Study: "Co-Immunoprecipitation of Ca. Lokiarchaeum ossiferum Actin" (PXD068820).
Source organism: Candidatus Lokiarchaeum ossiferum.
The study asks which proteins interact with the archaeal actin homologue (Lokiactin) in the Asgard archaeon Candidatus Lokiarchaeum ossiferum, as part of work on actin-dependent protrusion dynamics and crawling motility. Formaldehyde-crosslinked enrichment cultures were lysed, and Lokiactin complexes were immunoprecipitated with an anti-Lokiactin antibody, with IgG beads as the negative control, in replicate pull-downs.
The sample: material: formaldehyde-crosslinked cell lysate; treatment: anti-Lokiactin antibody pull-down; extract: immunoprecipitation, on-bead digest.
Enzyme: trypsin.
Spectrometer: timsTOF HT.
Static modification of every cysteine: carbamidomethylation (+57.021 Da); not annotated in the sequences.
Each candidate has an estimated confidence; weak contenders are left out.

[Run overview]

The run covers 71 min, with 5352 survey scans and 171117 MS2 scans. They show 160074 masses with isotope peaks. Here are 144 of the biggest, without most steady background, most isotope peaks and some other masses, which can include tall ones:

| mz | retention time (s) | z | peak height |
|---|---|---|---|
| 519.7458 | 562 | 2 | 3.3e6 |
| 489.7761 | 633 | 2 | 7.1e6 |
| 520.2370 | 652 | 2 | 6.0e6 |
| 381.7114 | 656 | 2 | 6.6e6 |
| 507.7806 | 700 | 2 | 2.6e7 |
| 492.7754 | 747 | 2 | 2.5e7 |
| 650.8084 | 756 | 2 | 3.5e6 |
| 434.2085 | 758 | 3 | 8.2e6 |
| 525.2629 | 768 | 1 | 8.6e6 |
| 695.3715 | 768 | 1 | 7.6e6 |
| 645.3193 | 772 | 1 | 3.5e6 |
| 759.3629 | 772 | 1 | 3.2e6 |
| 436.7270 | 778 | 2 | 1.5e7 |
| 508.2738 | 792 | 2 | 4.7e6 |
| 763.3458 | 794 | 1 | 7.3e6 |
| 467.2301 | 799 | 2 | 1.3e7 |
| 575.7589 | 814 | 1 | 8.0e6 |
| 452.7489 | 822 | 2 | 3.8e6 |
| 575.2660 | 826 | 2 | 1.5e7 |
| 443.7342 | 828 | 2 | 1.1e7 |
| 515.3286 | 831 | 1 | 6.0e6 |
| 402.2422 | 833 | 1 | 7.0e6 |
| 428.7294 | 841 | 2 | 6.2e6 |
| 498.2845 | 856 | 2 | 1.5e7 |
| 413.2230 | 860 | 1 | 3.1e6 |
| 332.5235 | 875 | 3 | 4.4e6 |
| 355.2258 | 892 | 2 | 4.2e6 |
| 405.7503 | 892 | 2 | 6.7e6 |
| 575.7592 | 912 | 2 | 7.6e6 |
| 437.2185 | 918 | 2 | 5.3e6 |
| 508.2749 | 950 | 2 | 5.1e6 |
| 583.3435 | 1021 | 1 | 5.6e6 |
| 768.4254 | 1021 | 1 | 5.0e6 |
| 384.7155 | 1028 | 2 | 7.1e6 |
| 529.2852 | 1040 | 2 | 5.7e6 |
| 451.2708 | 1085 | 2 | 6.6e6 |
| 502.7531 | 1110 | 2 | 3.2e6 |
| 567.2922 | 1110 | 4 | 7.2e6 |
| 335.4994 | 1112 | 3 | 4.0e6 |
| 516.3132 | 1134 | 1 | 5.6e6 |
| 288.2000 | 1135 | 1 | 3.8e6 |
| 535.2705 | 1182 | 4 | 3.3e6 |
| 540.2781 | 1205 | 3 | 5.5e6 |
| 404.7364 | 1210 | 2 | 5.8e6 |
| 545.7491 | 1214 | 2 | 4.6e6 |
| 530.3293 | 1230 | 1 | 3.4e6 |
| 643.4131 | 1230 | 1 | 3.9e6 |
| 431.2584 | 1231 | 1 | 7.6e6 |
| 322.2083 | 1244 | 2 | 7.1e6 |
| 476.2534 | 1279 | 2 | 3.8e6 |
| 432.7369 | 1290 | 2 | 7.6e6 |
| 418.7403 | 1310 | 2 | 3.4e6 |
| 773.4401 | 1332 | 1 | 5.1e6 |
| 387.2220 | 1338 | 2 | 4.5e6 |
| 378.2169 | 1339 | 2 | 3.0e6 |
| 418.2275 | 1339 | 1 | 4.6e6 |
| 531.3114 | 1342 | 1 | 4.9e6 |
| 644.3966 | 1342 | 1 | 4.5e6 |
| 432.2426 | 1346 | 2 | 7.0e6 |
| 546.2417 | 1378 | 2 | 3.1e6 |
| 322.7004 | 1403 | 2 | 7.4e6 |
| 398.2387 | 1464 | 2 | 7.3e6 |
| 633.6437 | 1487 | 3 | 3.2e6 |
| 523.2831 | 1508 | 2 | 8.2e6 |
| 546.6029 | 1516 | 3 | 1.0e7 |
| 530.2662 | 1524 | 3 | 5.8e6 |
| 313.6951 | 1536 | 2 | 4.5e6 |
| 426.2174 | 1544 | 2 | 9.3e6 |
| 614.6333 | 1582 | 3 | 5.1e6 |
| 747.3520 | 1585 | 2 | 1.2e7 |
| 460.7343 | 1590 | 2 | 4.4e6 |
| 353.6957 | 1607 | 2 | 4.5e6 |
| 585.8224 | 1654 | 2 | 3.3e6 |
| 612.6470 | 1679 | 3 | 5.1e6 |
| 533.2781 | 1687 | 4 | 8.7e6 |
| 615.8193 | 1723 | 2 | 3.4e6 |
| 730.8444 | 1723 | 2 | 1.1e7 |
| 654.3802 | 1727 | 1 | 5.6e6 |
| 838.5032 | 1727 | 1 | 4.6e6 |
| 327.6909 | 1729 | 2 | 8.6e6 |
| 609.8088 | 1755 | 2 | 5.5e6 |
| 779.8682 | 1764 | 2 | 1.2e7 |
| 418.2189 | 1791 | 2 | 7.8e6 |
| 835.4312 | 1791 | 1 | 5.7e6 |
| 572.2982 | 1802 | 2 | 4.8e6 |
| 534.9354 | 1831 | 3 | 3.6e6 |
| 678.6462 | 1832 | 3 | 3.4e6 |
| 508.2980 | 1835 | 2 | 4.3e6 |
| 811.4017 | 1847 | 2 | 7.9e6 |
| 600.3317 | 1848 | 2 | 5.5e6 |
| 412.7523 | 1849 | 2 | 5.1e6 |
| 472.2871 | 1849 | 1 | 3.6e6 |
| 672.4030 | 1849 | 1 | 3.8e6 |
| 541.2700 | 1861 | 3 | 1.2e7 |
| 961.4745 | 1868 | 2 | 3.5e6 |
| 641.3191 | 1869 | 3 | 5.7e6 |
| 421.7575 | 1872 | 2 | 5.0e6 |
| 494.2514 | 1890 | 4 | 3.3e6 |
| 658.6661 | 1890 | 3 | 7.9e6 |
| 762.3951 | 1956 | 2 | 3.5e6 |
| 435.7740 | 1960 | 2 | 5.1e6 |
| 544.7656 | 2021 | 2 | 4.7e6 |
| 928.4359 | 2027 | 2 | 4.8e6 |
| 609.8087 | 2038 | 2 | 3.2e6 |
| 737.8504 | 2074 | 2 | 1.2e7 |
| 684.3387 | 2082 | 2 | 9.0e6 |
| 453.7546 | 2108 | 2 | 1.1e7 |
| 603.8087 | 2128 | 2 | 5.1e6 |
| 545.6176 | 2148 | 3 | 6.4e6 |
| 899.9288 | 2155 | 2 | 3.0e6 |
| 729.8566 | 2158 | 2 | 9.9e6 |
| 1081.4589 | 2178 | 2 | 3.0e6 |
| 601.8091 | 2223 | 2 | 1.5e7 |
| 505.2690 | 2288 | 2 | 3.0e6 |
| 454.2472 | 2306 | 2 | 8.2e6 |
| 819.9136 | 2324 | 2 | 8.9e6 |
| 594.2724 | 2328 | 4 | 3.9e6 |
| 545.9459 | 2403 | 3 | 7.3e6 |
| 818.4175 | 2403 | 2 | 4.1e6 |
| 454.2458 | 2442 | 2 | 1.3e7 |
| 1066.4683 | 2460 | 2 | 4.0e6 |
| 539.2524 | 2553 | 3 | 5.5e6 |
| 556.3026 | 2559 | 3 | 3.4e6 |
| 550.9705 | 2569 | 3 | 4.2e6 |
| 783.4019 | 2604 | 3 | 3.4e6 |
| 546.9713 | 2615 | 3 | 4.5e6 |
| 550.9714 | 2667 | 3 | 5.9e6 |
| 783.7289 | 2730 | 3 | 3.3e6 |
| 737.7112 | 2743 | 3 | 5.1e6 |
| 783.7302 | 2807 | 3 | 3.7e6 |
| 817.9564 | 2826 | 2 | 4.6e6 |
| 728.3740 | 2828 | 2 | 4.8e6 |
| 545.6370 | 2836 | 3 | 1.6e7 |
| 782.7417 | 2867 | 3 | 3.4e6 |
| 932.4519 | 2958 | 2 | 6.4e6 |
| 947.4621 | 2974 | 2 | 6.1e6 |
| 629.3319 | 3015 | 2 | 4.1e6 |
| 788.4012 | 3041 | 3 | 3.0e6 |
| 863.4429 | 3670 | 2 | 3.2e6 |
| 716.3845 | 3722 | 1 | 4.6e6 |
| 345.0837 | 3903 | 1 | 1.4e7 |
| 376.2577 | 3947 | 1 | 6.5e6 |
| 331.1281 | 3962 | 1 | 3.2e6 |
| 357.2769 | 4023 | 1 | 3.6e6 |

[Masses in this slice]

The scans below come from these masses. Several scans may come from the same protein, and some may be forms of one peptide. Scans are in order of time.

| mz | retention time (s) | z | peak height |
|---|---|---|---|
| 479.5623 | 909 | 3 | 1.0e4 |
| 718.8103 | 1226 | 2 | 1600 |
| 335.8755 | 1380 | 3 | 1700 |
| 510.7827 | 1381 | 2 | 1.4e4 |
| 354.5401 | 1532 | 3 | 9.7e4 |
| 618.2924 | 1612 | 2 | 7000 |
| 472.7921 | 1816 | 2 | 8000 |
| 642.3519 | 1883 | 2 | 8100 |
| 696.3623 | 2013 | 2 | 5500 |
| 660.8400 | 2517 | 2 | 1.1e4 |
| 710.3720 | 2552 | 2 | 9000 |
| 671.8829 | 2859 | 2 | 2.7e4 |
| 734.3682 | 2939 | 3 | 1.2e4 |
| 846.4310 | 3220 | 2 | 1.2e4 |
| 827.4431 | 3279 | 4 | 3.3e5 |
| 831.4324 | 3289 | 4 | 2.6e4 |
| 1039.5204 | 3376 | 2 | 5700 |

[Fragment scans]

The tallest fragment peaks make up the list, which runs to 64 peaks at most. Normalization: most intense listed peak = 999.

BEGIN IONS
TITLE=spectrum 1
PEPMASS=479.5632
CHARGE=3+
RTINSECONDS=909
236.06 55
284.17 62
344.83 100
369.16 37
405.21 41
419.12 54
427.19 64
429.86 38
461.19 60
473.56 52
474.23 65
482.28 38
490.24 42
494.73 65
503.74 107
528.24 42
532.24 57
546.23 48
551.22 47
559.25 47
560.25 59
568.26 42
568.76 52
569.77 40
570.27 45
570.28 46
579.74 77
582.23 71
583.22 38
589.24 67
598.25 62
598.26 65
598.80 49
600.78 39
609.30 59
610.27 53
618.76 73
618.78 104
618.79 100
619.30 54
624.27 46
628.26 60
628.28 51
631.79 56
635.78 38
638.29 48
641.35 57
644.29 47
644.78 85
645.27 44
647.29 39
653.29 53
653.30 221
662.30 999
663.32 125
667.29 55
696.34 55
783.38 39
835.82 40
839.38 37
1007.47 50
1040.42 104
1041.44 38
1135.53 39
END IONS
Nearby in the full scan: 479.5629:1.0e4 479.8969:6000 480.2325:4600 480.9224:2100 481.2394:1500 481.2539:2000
Candidate peptides:
1) ISTEHLQNDDHK (very strong)
Fragment ions: 284.17 -> y2; 628.26 -> y5; 503.74 -> y8²⁺; 1135.53 -> y9; 568.26 -> y9²⁺; 618.79 -> y10²⁺; 662.30 -> y11²⁺; 405.21 -> b7²⁺; 494.73 -> y8-H2O²⁺; 559.25 -> y9-H2O²⁺; 610.27 -> y10-NH3²⁺; 653.30 -> y11-H2O²⁺; 473.56 -> precursor-H2O³⁺; 568.76 -> y9²⁺ isotope

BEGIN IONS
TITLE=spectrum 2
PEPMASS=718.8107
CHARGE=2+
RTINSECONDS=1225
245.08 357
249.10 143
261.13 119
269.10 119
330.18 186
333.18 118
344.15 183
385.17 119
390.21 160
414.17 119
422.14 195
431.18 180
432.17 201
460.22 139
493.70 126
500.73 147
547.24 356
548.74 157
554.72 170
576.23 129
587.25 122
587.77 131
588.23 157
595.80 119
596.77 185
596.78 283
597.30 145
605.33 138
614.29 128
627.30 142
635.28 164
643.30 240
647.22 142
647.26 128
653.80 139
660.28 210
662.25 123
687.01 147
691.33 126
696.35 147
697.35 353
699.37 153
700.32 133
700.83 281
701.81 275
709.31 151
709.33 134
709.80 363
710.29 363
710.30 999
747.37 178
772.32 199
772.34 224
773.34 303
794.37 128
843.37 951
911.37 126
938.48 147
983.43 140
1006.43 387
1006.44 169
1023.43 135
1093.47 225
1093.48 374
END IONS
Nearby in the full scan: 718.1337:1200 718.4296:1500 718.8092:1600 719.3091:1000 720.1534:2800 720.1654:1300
Candidate peptides:
1) EDVSYANDQMHK (strong)
Fragment ions: 772.34 -> y6; 843.37 -> y7; 1006.44 -> y8; 1093.47 -> y9; 547.24 -> y9²⁺; 596.78 -> y10²⁺; 245.08 -> b2; 344.15 -> b3; 431.18 -> b4; 587.77 -> y10-H2O²⁺; 576.23 -> b5-H2O; 647.26 -> b6-H2O; 709.80 -> precursor-H2O²⁺; 710.30 -> precursor-NH3²⁺

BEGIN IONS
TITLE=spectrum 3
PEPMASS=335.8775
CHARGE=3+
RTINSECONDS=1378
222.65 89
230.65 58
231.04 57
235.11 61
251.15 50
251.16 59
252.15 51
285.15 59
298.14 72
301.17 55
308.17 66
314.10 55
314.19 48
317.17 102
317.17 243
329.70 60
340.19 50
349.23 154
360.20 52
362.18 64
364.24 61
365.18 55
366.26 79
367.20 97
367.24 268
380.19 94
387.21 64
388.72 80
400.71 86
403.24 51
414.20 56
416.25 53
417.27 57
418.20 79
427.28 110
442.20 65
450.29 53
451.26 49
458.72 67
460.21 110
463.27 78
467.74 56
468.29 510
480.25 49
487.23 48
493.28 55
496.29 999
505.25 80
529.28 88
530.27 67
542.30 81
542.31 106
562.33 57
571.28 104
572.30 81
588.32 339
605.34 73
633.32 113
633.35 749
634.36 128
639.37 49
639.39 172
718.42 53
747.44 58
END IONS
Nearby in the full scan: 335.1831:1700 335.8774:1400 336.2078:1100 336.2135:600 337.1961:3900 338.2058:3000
Candidate peptides:
1) RPIEHLLK (moderate)
Fragment ions: 639.39 -> y5; 367.24 -> b3; 496.29 -> b4; 633.35 -> b5; 317.17 -> b5²⁺; 416.25 -> y7-H2O²⁺; 349.23 -> b3-H2O; 308.17 -> b5-H2O²⁺; 468.29 -> a4; 340.19 -> int(PIE); 362.18 -> int(IEH-H2O); 380.19 -> int(IEH); 493.28 -> int(IEHL)

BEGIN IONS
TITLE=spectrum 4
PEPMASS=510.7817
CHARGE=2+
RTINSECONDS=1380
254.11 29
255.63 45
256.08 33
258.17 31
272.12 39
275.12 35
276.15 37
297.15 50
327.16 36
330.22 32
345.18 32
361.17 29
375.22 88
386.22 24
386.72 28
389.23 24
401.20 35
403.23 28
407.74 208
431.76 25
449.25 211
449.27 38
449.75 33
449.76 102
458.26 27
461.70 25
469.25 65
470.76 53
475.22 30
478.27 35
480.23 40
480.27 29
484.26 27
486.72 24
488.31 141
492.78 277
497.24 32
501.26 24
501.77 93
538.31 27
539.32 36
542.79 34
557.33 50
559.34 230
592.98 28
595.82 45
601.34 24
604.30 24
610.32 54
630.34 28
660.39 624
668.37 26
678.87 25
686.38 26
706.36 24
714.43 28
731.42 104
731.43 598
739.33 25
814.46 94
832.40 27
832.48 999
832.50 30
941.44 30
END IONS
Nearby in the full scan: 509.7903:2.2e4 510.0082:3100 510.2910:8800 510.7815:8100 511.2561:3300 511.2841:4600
Candidate peptides:
1) STTATAIVEK (very strong)
Fragment ions: 276.15 -> y2; 375.22 -> y3; 488.31 -> y4; 559.34 -> y5; 660.39 -> y6; 731.43 -> y7; 832.48 -> y8; 361.17 -> b4; 814.46 -> y8-H2O; 407.74 -> y8-H2O²⁺; 458.26 -> y9-H2O²⁺; 272.12 -> b3-H2O; 501.77 -> precursor-H2O²⁺; 345.18 -> int(TATA)

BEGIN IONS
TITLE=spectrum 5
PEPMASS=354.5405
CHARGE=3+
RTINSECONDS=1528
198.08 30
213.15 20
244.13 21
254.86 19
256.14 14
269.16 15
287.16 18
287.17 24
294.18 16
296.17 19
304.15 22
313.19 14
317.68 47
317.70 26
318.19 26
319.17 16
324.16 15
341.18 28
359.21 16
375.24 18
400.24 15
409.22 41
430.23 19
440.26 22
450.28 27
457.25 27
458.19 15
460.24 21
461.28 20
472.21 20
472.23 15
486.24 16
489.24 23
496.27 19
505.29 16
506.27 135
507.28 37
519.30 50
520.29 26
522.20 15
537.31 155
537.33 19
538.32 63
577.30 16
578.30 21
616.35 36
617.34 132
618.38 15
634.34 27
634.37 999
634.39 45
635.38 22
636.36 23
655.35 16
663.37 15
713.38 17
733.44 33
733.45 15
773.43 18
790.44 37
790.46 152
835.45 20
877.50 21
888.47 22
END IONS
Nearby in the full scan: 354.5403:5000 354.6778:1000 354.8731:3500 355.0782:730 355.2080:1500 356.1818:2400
Candidate peptides:
1) LASGVPSRFK (very strong)
Fragment ions: 294.18 -> y2; 450.28 -> y3; 537.31 -> y4; 269.16 -> y4²⁺; 634.37 -> y5; 317.68 -> y5²⁺; 733.44 -> y6; 790.46 -> y7; 877.50 -> y8; 519.30 -> y4-H2O; 520.29 -> y4-NH3; 616.35 -> y5-H2O; 617.34 -> y5-NH3; 773.43 -> y7-NH3; 341.18 -> int(SGVP)

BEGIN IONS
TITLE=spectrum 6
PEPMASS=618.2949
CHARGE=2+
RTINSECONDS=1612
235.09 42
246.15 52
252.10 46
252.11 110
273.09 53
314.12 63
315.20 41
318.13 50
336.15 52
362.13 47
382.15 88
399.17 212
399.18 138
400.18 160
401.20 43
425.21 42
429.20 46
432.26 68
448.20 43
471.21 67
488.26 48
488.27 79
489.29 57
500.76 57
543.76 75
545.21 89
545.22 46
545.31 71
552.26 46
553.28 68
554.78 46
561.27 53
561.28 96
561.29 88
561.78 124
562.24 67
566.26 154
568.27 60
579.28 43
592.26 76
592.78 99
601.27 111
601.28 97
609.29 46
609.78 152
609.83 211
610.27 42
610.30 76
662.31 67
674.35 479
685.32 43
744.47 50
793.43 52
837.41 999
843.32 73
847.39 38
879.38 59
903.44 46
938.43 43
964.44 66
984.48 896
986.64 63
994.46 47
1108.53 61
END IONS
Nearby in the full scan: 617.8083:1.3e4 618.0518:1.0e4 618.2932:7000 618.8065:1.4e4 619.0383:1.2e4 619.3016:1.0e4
Candidate peptides:
1) NHFYGEEIAR (very strong)
Fragment ions: 246.15 -> y2; 674.35 -> y6; 837.41 -> y7; 984.48 -> y8; 561.28 -> y9²⁺; 252.11 -> b2; 399.17 -> b3; 562.24 -> b4; 552.26 -> y9-H2O²⁺; 235.09 -> b2-NH3; 382.15 -> b3-NH3; 545.21 -> b4-NH3; 609.29 -> precursor-H2O²⁺; 609.78 -> precursor-NH3²⁺; 429.20 -> int(GEEI); 448.20 -> int(HFY)

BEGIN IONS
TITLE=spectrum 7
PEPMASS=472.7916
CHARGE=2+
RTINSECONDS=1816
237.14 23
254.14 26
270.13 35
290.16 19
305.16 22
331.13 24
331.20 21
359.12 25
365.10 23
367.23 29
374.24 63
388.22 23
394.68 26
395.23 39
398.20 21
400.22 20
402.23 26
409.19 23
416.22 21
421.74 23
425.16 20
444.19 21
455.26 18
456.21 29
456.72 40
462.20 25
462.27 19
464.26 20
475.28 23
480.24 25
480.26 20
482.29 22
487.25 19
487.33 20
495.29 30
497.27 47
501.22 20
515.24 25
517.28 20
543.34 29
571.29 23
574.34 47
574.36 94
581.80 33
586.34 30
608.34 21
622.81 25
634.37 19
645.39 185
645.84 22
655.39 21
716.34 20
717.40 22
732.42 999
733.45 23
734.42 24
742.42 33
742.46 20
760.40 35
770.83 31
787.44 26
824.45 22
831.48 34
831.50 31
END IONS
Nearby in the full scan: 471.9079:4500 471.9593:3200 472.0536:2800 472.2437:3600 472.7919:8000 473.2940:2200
Candidate peptides:
1) LVSASIGVAK (very strong)
Fragment ions: 374.24 -> y4; 487.33 -> y5; 574.36 -> y6; 645.39 -> y7; 732.42 -> y8; 831.50 -> y9

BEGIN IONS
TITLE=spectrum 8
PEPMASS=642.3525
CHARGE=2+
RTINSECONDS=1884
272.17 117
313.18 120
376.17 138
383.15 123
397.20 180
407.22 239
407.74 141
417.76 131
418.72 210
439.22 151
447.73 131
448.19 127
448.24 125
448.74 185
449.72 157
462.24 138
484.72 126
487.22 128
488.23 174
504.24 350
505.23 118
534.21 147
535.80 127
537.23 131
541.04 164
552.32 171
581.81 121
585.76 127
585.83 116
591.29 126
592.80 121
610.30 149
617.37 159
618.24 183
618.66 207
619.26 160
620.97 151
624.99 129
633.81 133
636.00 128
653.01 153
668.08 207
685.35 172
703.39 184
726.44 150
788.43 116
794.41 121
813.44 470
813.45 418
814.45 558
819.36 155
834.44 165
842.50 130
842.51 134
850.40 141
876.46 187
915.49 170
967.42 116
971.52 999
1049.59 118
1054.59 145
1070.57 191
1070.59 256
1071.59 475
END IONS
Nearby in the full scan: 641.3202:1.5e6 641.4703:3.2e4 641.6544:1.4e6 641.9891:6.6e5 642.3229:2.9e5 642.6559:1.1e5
Candidate peptides:
1) NVVGTPLVQDNK (strong)
Fragment ions: 504.24 -> y4; 813.44 -> y7; 407.22 -> y7²⁺; 971.52 -> y9; 1070.57 -> y10; 535.80 -> y10²⁺; 487.22 -> y4-NH3; 448.74 -> y8-H2O²⁺

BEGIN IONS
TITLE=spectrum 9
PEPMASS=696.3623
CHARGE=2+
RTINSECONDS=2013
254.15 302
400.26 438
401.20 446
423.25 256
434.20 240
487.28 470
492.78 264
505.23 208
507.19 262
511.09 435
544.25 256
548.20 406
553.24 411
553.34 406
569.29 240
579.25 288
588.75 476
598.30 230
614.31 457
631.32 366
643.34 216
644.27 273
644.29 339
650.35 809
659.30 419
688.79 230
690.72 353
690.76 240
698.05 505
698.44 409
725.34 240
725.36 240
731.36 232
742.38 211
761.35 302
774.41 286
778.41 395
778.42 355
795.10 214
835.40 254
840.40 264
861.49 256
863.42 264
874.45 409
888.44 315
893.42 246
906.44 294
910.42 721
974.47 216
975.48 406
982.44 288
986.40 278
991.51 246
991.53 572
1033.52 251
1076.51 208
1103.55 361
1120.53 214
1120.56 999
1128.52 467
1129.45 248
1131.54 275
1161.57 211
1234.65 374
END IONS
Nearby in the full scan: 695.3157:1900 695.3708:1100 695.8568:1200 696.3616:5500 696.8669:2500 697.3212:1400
Candidate peptides:
1) TGIENVQYSPVGK (very strong)
Fragment ions: 400.26 -> y4; 487.28 -> y5; 650.35 -> y6; 778.41 -> y7; 991.51 -> y9; 1120.56 -> y10; 401.20 -> b4; 614.31 -> b6; 742.38 -> b7; 1103.55 -> y10-NH3; 254.15 -> b3-H2O; 725.34 -> b7-NH3; 974.47 -> b9-H2O

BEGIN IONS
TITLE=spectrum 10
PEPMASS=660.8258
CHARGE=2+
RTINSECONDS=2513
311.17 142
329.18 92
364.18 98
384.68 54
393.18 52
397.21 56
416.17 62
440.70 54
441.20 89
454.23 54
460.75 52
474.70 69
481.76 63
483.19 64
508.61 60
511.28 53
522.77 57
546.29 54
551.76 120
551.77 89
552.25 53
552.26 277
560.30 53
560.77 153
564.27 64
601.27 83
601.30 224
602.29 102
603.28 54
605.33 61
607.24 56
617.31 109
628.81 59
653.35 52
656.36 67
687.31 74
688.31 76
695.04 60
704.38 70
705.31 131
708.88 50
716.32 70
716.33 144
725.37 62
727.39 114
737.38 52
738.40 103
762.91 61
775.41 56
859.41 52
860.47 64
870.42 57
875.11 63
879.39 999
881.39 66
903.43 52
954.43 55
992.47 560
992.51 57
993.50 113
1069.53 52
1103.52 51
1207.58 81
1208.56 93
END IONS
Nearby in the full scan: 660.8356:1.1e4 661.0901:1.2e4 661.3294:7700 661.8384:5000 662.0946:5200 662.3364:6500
Candidate peptides:
1) LSQIYDFGYSK (very strong)
Fragment ions: 397.21 -> y3; 454.23 -> y4; 601.30 -> y5; 716.33 -> y6; 879.39 -> y7; 992.47 -> y8; 560.77 -> y9²⁺; 1207.58 -> y10; 329.18 -> b3; 605.33 -> b5; 1103.52 -> y9-NH3; 551.76 -> y9-H2O²⁺; 552.25 -> y9-NH3²⁺; 311.17 -> b3-H2O; 483.19 -> int(YDFG)

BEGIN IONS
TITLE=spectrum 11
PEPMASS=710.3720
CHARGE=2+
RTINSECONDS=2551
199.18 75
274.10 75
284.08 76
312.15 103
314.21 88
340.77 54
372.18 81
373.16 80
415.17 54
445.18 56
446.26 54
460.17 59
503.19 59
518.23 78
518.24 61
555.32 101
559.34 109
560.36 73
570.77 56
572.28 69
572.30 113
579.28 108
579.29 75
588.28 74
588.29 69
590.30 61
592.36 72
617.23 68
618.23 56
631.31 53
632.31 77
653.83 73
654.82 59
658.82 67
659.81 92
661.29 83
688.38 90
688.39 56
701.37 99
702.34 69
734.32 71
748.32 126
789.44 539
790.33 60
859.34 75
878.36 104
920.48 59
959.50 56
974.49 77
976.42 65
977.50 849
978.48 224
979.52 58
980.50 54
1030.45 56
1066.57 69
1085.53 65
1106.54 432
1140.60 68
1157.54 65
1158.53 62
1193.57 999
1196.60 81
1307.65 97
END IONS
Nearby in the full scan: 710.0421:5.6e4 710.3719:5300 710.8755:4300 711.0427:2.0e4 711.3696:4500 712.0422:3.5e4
Candidate peptides:
1) ILSEGMTELEVAK (very strong)
Fragment ions: 446.26 -> y4; 559.34 -> y5; 688.38 -> y6; 789.44 -> y7; 920.48 -> y8; 977.50 -> y9; 1106.54 -> y10; 1193.57 -> y11; 653.83 -> y12²⁺; 314.21 -> b3; 631.31 -> b6; 974.49 -> b9; 959.50 -> y9-H2O; 588.28 -> y11-H2O²⁺; 1085.53 -> b10-H2O; 701.37 -> precursor-H2O²⁺

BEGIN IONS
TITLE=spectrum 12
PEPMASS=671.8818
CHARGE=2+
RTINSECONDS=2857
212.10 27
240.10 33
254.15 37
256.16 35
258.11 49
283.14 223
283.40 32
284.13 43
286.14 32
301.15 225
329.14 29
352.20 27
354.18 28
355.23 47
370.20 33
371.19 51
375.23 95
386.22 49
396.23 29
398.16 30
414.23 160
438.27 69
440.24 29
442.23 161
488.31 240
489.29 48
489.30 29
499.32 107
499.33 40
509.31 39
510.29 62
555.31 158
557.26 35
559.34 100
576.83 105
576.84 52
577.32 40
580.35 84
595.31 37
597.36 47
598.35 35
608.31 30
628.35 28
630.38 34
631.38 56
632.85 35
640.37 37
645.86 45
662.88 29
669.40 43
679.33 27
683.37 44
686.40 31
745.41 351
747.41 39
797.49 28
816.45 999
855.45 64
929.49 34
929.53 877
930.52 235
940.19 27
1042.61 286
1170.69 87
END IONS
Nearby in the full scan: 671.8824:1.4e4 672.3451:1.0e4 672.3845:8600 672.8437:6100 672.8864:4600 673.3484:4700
Candidate peptides:
1) ATQILADAALLDK (very strong)
Fragment ions: 375.23 -> y3; 488.31 -> y4; 559.34 -> y5; 630.38 -> y6; 745.41 -> y7; 816.45 -> y8; 929.53 -> y9; 1042.61 -> y10; 1170.69 -> y11; 301.15 -> b3; 414.23 -> b4; 598.35 -> b6; 855.45 -> b9; 576.83 -> y11-H2O²⁺; 577.32 -> y11-NH3²⁺; 283.14 -> b3-H2O; 396.23 -> b4-H2O; 509.31 -> b5-H2O; 510.29 -> b5-NH3; 580.35 -> b6-H2O; 662.88 -> precursor-H2O²⁺; 258.11 -> int(ADA); 355.23 -> int(QIL)

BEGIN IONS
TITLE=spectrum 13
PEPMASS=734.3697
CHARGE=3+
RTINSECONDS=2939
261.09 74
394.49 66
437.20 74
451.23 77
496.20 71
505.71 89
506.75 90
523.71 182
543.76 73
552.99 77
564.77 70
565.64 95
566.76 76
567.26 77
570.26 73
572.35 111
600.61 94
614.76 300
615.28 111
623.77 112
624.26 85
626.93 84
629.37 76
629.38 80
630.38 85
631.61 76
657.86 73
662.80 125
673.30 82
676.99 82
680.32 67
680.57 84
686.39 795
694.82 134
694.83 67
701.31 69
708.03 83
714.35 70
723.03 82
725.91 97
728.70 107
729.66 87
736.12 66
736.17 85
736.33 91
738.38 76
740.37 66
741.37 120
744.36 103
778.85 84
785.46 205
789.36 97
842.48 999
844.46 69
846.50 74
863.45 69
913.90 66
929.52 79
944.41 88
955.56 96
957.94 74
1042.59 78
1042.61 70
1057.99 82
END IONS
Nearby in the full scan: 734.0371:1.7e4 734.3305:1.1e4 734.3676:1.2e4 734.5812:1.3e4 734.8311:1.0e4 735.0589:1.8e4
Candidate peptides:
1) MEINHFNCLSIGVGGQGVIR (strong)
Fragment ions: 572.35 -> y5; 629.37 -> y6; 686.39 -> y7; 785.46 -> y8; 842.48 -> y9; 955.56 -> y10; 1042.61 -> y11; 261.09 -> b2; 523.71 -> b8²⁺; 623.77 -> b10²⁺; 680.32 -> b11²⁺; 614.76 -> b10-H2O²⁺; 728.70 -> precursor-NH3³⁺

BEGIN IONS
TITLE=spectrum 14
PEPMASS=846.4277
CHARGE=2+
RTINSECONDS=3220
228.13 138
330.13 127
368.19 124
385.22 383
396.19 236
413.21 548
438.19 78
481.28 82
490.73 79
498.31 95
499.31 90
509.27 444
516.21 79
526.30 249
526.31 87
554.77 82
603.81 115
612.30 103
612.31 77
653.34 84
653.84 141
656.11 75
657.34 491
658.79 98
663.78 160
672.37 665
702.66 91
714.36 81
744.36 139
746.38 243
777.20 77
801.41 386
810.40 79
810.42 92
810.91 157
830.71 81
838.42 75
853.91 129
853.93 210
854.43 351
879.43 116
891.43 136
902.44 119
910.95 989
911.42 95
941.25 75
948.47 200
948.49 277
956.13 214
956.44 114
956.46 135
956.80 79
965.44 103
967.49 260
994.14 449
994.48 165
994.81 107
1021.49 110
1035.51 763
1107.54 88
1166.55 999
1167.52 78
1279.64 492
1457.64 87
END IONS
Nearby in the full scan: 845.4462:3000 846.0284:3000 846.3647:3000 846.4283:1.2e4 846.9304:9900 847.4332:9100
Candidate peptides:
1) GGANIIMSFEPSEAIR (strong)
Fragment ions: 672.37 -> y6; 801.41 -> y7; 948.47 -> y8; 1035.51 -> y9; 1166.55 -> y10; 1279.64 -> y11; 413.21 -> b5; 526.30 -> b6; 657.34 -> b7; 744.36 -> b8; 891.43 -> b9; 396.19 -> b5-NH3; 509.27 -> b6-NH3; 385.22 -> a5; 228.13 -> int(NI)

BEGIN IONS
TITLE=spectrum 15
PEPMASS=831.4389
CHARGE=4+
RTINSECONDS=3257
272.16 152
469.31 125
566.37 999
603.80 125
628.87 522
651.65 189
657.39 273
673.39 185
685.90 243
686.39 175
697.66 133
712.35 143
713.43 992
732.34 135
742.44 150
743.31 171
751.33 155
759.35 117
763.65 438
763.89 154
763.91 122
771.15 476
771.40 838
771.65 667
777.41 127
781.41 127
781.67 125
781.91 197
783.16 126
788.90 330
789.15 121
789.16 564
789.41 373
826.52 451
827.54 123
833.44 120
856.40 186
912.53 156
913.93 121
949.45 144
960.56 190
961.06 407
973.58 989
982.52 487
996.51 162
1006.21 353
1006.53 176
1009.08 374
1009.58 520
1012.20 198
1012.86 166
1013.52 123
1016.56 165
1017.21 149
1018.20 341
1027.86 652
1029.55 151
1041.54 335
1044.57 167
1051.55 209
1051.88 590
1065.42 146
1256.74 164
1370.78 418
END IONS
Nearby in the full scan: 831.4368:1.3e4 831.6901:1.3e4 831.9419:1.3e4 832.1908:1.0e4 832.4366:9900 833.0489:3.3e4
Candidate peptides:
1) TVAPSTCSKP(+15.99)TCPPPELLGGPSVFIFPPKPK (very weak)
2) TVAP(+15.99)STCSKPTCPPPELLGGPSVFIFPPKPK (very weak)
Fragment ions (top candidate): 469.31 -> y4; 566.37 -> y5; 713.43 -> y6; 826.52 -> y7; 973.58 -> y8; 1256.74 -> y11; 628.87 -> y11²⁺; 657.39 -> y12²⁺; 1370.78 -> y13; 685.90 -> y13²⁺; 742.44 -> y14²⁺; 960.56 -> y18²⁺; 1009.08 -> y19²⁺; 763.65 -> y28⁴⁺; 1041.54 -> y29³⁺; 781.41 -> y29⁴⁺; 272.16 -> b3; 763.89 -> y28⁴⁺ isotope; 781.67 -> y29⁴⁺ isotope; 961.06 -> y18²⁺ isotope; 1009.58 -> y19²⁺ isotope

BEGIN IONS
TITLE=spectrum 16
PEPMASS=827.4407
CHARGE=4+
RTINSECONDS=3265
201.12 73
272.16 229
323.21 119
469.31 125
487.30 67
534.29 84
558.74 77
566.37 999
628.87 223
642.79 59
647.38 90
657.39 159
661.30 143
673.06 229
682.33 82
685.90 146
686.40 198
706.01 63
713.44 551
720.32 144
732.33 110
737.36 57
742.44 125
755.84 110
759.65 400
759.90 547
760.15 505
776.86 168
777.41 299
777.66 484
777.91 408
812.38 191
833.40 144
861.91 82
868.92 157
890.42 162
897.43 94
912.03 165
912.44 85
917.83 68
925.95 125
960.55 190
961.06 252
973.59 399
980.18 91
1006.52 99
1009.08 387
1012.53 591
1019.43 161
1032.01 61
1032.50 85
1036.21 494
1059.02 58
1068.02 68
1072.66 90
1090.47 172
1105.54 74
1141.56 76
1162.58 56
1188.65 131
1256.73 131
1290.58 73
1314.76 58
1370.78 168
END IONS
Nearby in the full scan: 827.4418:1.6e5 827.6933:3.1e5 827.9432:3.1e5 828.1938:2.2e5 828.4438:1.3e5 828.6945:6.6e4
Candidate peptides:
1) TVAPSTCSKPTCPPPELLGGPSVFIFPPKPK (very strong)
Fragment ions: 469.31 -> y4; 566.37 -> y5; 713.44 -> y6; 973.59 -> y8; 487.30 -> y8²⁺; 1072.66 -> y9; 1256.73 -> y11; 628.87 -> y11²⁺; 657.39 -> y12²⁺; 1370.78 -> y13; 685.90 -> y13²⁺; 742.44 -> y14²⁺; 912.03 -> y17²⁺; 960.55 -> y18²⁺; 1009.08 -> y19²⁺; 673.06 -> y19³⁺; 980.18 -> y27³⁺; 1012.53 -> y28³⁺; 759.65 -> y28⁴⁺; 1036.21 -> y29³⁺; 777.41 -> y29⁴⁺; 201.12 -> b2; 272.16 -> b3; 1290.58 -> b12; 912.44 -> b17²⁺; 323.21 -> int(PPK); 534.29 -> int(PPPEL); 647.38 -> int(PPPELL); 686.40 -> y13²⁺ isotope; 759.90 -> y28⁴⁺ isotope; 760.15 -> y28⁴⁺ 2nd isotope; 777.66 -> y29⁴⁺ isotope; 777.91 -> y29⁴⁺ 2nd isotope; 961.06 -> y18²⁺ isotope

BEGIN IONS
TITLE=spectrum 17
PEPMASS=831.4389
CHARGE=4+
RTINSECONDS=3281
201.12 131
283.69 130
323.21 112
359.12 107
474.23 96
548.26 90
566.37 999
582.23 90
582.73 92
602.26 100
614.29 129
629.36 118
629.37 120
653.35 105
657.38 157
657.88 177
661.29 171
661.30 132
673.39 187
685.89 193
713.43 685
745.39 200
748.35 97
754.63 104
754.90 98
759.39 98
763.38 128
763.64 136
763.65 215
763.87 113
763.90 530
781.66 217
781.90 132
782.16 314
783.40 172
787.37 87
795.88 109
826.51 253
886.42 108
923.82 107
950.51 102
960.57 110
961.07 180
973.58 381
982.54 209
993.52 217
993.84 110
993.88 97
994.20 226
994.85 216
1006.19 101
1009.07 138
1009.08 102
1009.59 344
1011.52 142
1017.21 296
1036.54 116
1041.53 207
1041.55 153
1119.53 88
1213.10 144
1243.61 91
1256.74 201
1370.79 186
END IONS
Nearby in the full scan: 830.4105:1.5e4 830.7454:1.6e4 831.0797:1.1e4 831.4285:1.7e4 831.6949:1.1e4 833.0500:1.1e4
Candidate peptides:
1) TVAP(+15.99)STCSKPTCPPPELLGGPSVFIFPPKPK (very weak)
2) TVAPSTCSKP(+15.99)TCPPPELLGGPSVFIFPPKPK (very weak)
Fragment ions (top candidate): 566.37 -> y5; 283.69 -> y5²⁺; 713.43 -> y6; 826.51 -> y7; 973.58 -> y8; 1256.74 -> y11; 657.38 -> y12²⁺; 1370.79 -> y13; 685.89 -> y13²⁺; 1009.08 -> y19²⁺; 763.64 -> y28⁴⁺; 1041.53 -> y29³⁺; 201.12 -> b2; 323.21 -> int(PPK); 657.88 -> y12²⁺ isotope

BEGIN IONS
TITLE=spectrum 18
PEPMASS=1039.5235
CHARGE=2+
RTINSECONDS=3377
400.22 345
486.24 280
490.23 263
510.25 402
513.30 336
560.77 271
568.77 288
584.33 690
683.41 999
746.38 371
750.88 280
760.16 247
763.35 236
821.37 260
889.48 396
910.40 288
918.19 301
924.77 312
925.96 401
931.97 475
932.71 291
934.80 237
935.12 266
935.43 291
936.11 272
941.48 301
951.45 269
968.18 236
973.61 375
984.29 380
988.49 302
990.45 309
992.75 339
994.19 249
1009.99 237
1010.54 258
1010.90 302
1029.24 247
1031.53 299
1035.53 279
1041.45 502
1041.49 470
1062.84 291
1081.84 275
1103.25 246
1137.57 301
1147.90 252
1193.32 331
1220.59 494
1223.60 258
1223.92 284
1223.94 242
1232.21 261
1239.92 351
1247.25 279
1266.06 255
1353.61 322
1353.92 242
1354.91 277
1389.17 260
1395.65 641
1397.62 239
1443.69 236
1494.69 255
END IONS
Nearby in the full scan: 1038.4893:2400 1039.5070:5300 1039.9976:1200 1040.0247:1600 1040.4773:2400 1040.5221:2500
Candidate peptides:
1) NITAIAVGFCDGLNLGNNSK (strong)
Fragment ions: 746.38 -> y7; 1031.53 -> y10; 1395.65 -> y13; 1494.69 -> y14; 925.96 -> y18²⁺; 400.22 -> b4; 513.30 -> b5; 584.33 -> b6; 683.41 -> b7

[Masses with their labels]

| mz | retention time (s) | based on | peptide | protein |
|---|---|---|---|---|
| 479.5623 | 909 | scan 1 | ISTEHLQNDDHK | albA |
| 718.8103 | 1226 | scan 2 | EDVSYANDQMHK | purD |
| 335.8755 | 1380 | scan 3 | RPIEHLLK (uncertain) | dnaG, if the peptide is right |
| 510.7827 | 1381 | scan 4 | STTATAIVEK | pdaD |
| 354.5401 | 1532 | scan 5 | LASGVPSRFK | - |
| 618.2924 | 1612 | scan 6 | NHFYGEEIAR | gpsA |
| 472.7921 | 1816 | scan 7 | LVSASIGVAK | pdaD |
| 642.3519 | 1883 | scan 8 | NVVGTPLVQDNK | purD |
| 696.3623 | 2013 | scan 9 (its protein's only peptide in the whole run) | TGIENVQYSPVGK | HTH-type transcriptional regulator SgrR (A0ABY6HTK7) (rests on one peptide) |
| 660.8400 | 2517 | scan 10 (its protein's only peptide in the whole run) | LSQIYDFGYSK | Uncharacterized protein (A0ABY6HRV2) (rests on one peptide) |
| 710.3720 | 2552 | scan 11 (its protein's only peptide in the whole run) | ILSEGMTELEVAK | Methionine aminopeptidase 1, mitochondrial (A0ABY6HPR6) (rests on one peptide) |
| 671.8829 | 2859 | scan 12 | ATQILADAALLDK | Indolepyruvate oxidoreductase subunit IorB (A0ABY6HZF7) |
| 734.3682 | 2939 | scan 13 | MEINHFNCLSIGVGGQGVIR | Indolepyruvate oxidoreductase subunit IorB (A0ABY6HZF7) |
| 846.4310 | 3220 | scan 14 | GGANIIMSFEPSEAIR | Indolepyruvate oxidoreductase subunit IorB (A0ABY6HZF7) |
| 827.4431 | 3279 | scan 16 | TVAPSTCSKPTCPPPELLGGPSVFIFPPKPK | - |
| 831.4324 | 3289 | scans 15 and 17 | TVAPSTCSKP(+15.99)TCPPPELLGGPSVFIFPPKPK (only a guess) | - |
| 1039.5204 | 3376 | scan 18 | NITAIAVGFCDGLNLGNNSK | gpsA |

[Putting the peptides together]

- Scans 2 and 8: 2 peptides of Phosphoribosylamine--glycine ligase (purD, A0ABY6HXU8). These scans cover residues 206-217 and 247-258 of its 440 residues.
- Scans 4 and 7: 2 peptides of Pyruvoyl-dependent arginine decarboxylase (pdaD, A0ABY6HQK8). These scans cover residues 80-89 and 156-165 of its 181 residues.
- Scans 6 and 18: 2 peptides of Glycerol-3-phosphate dehydrogenase [NAD(P)+] (gpsA, A0ABY6HM83). These scans cover residues 194-213 and 258-267 of its 330 residues.
- Scans 12, 13 and 14: 3 peptides of Indolepyruvate oxidoreductase subunit IorB (NEF87_005011, A0ABY6HZF7). These scans cover residues 1-33 and 69-84 of its 205 residues.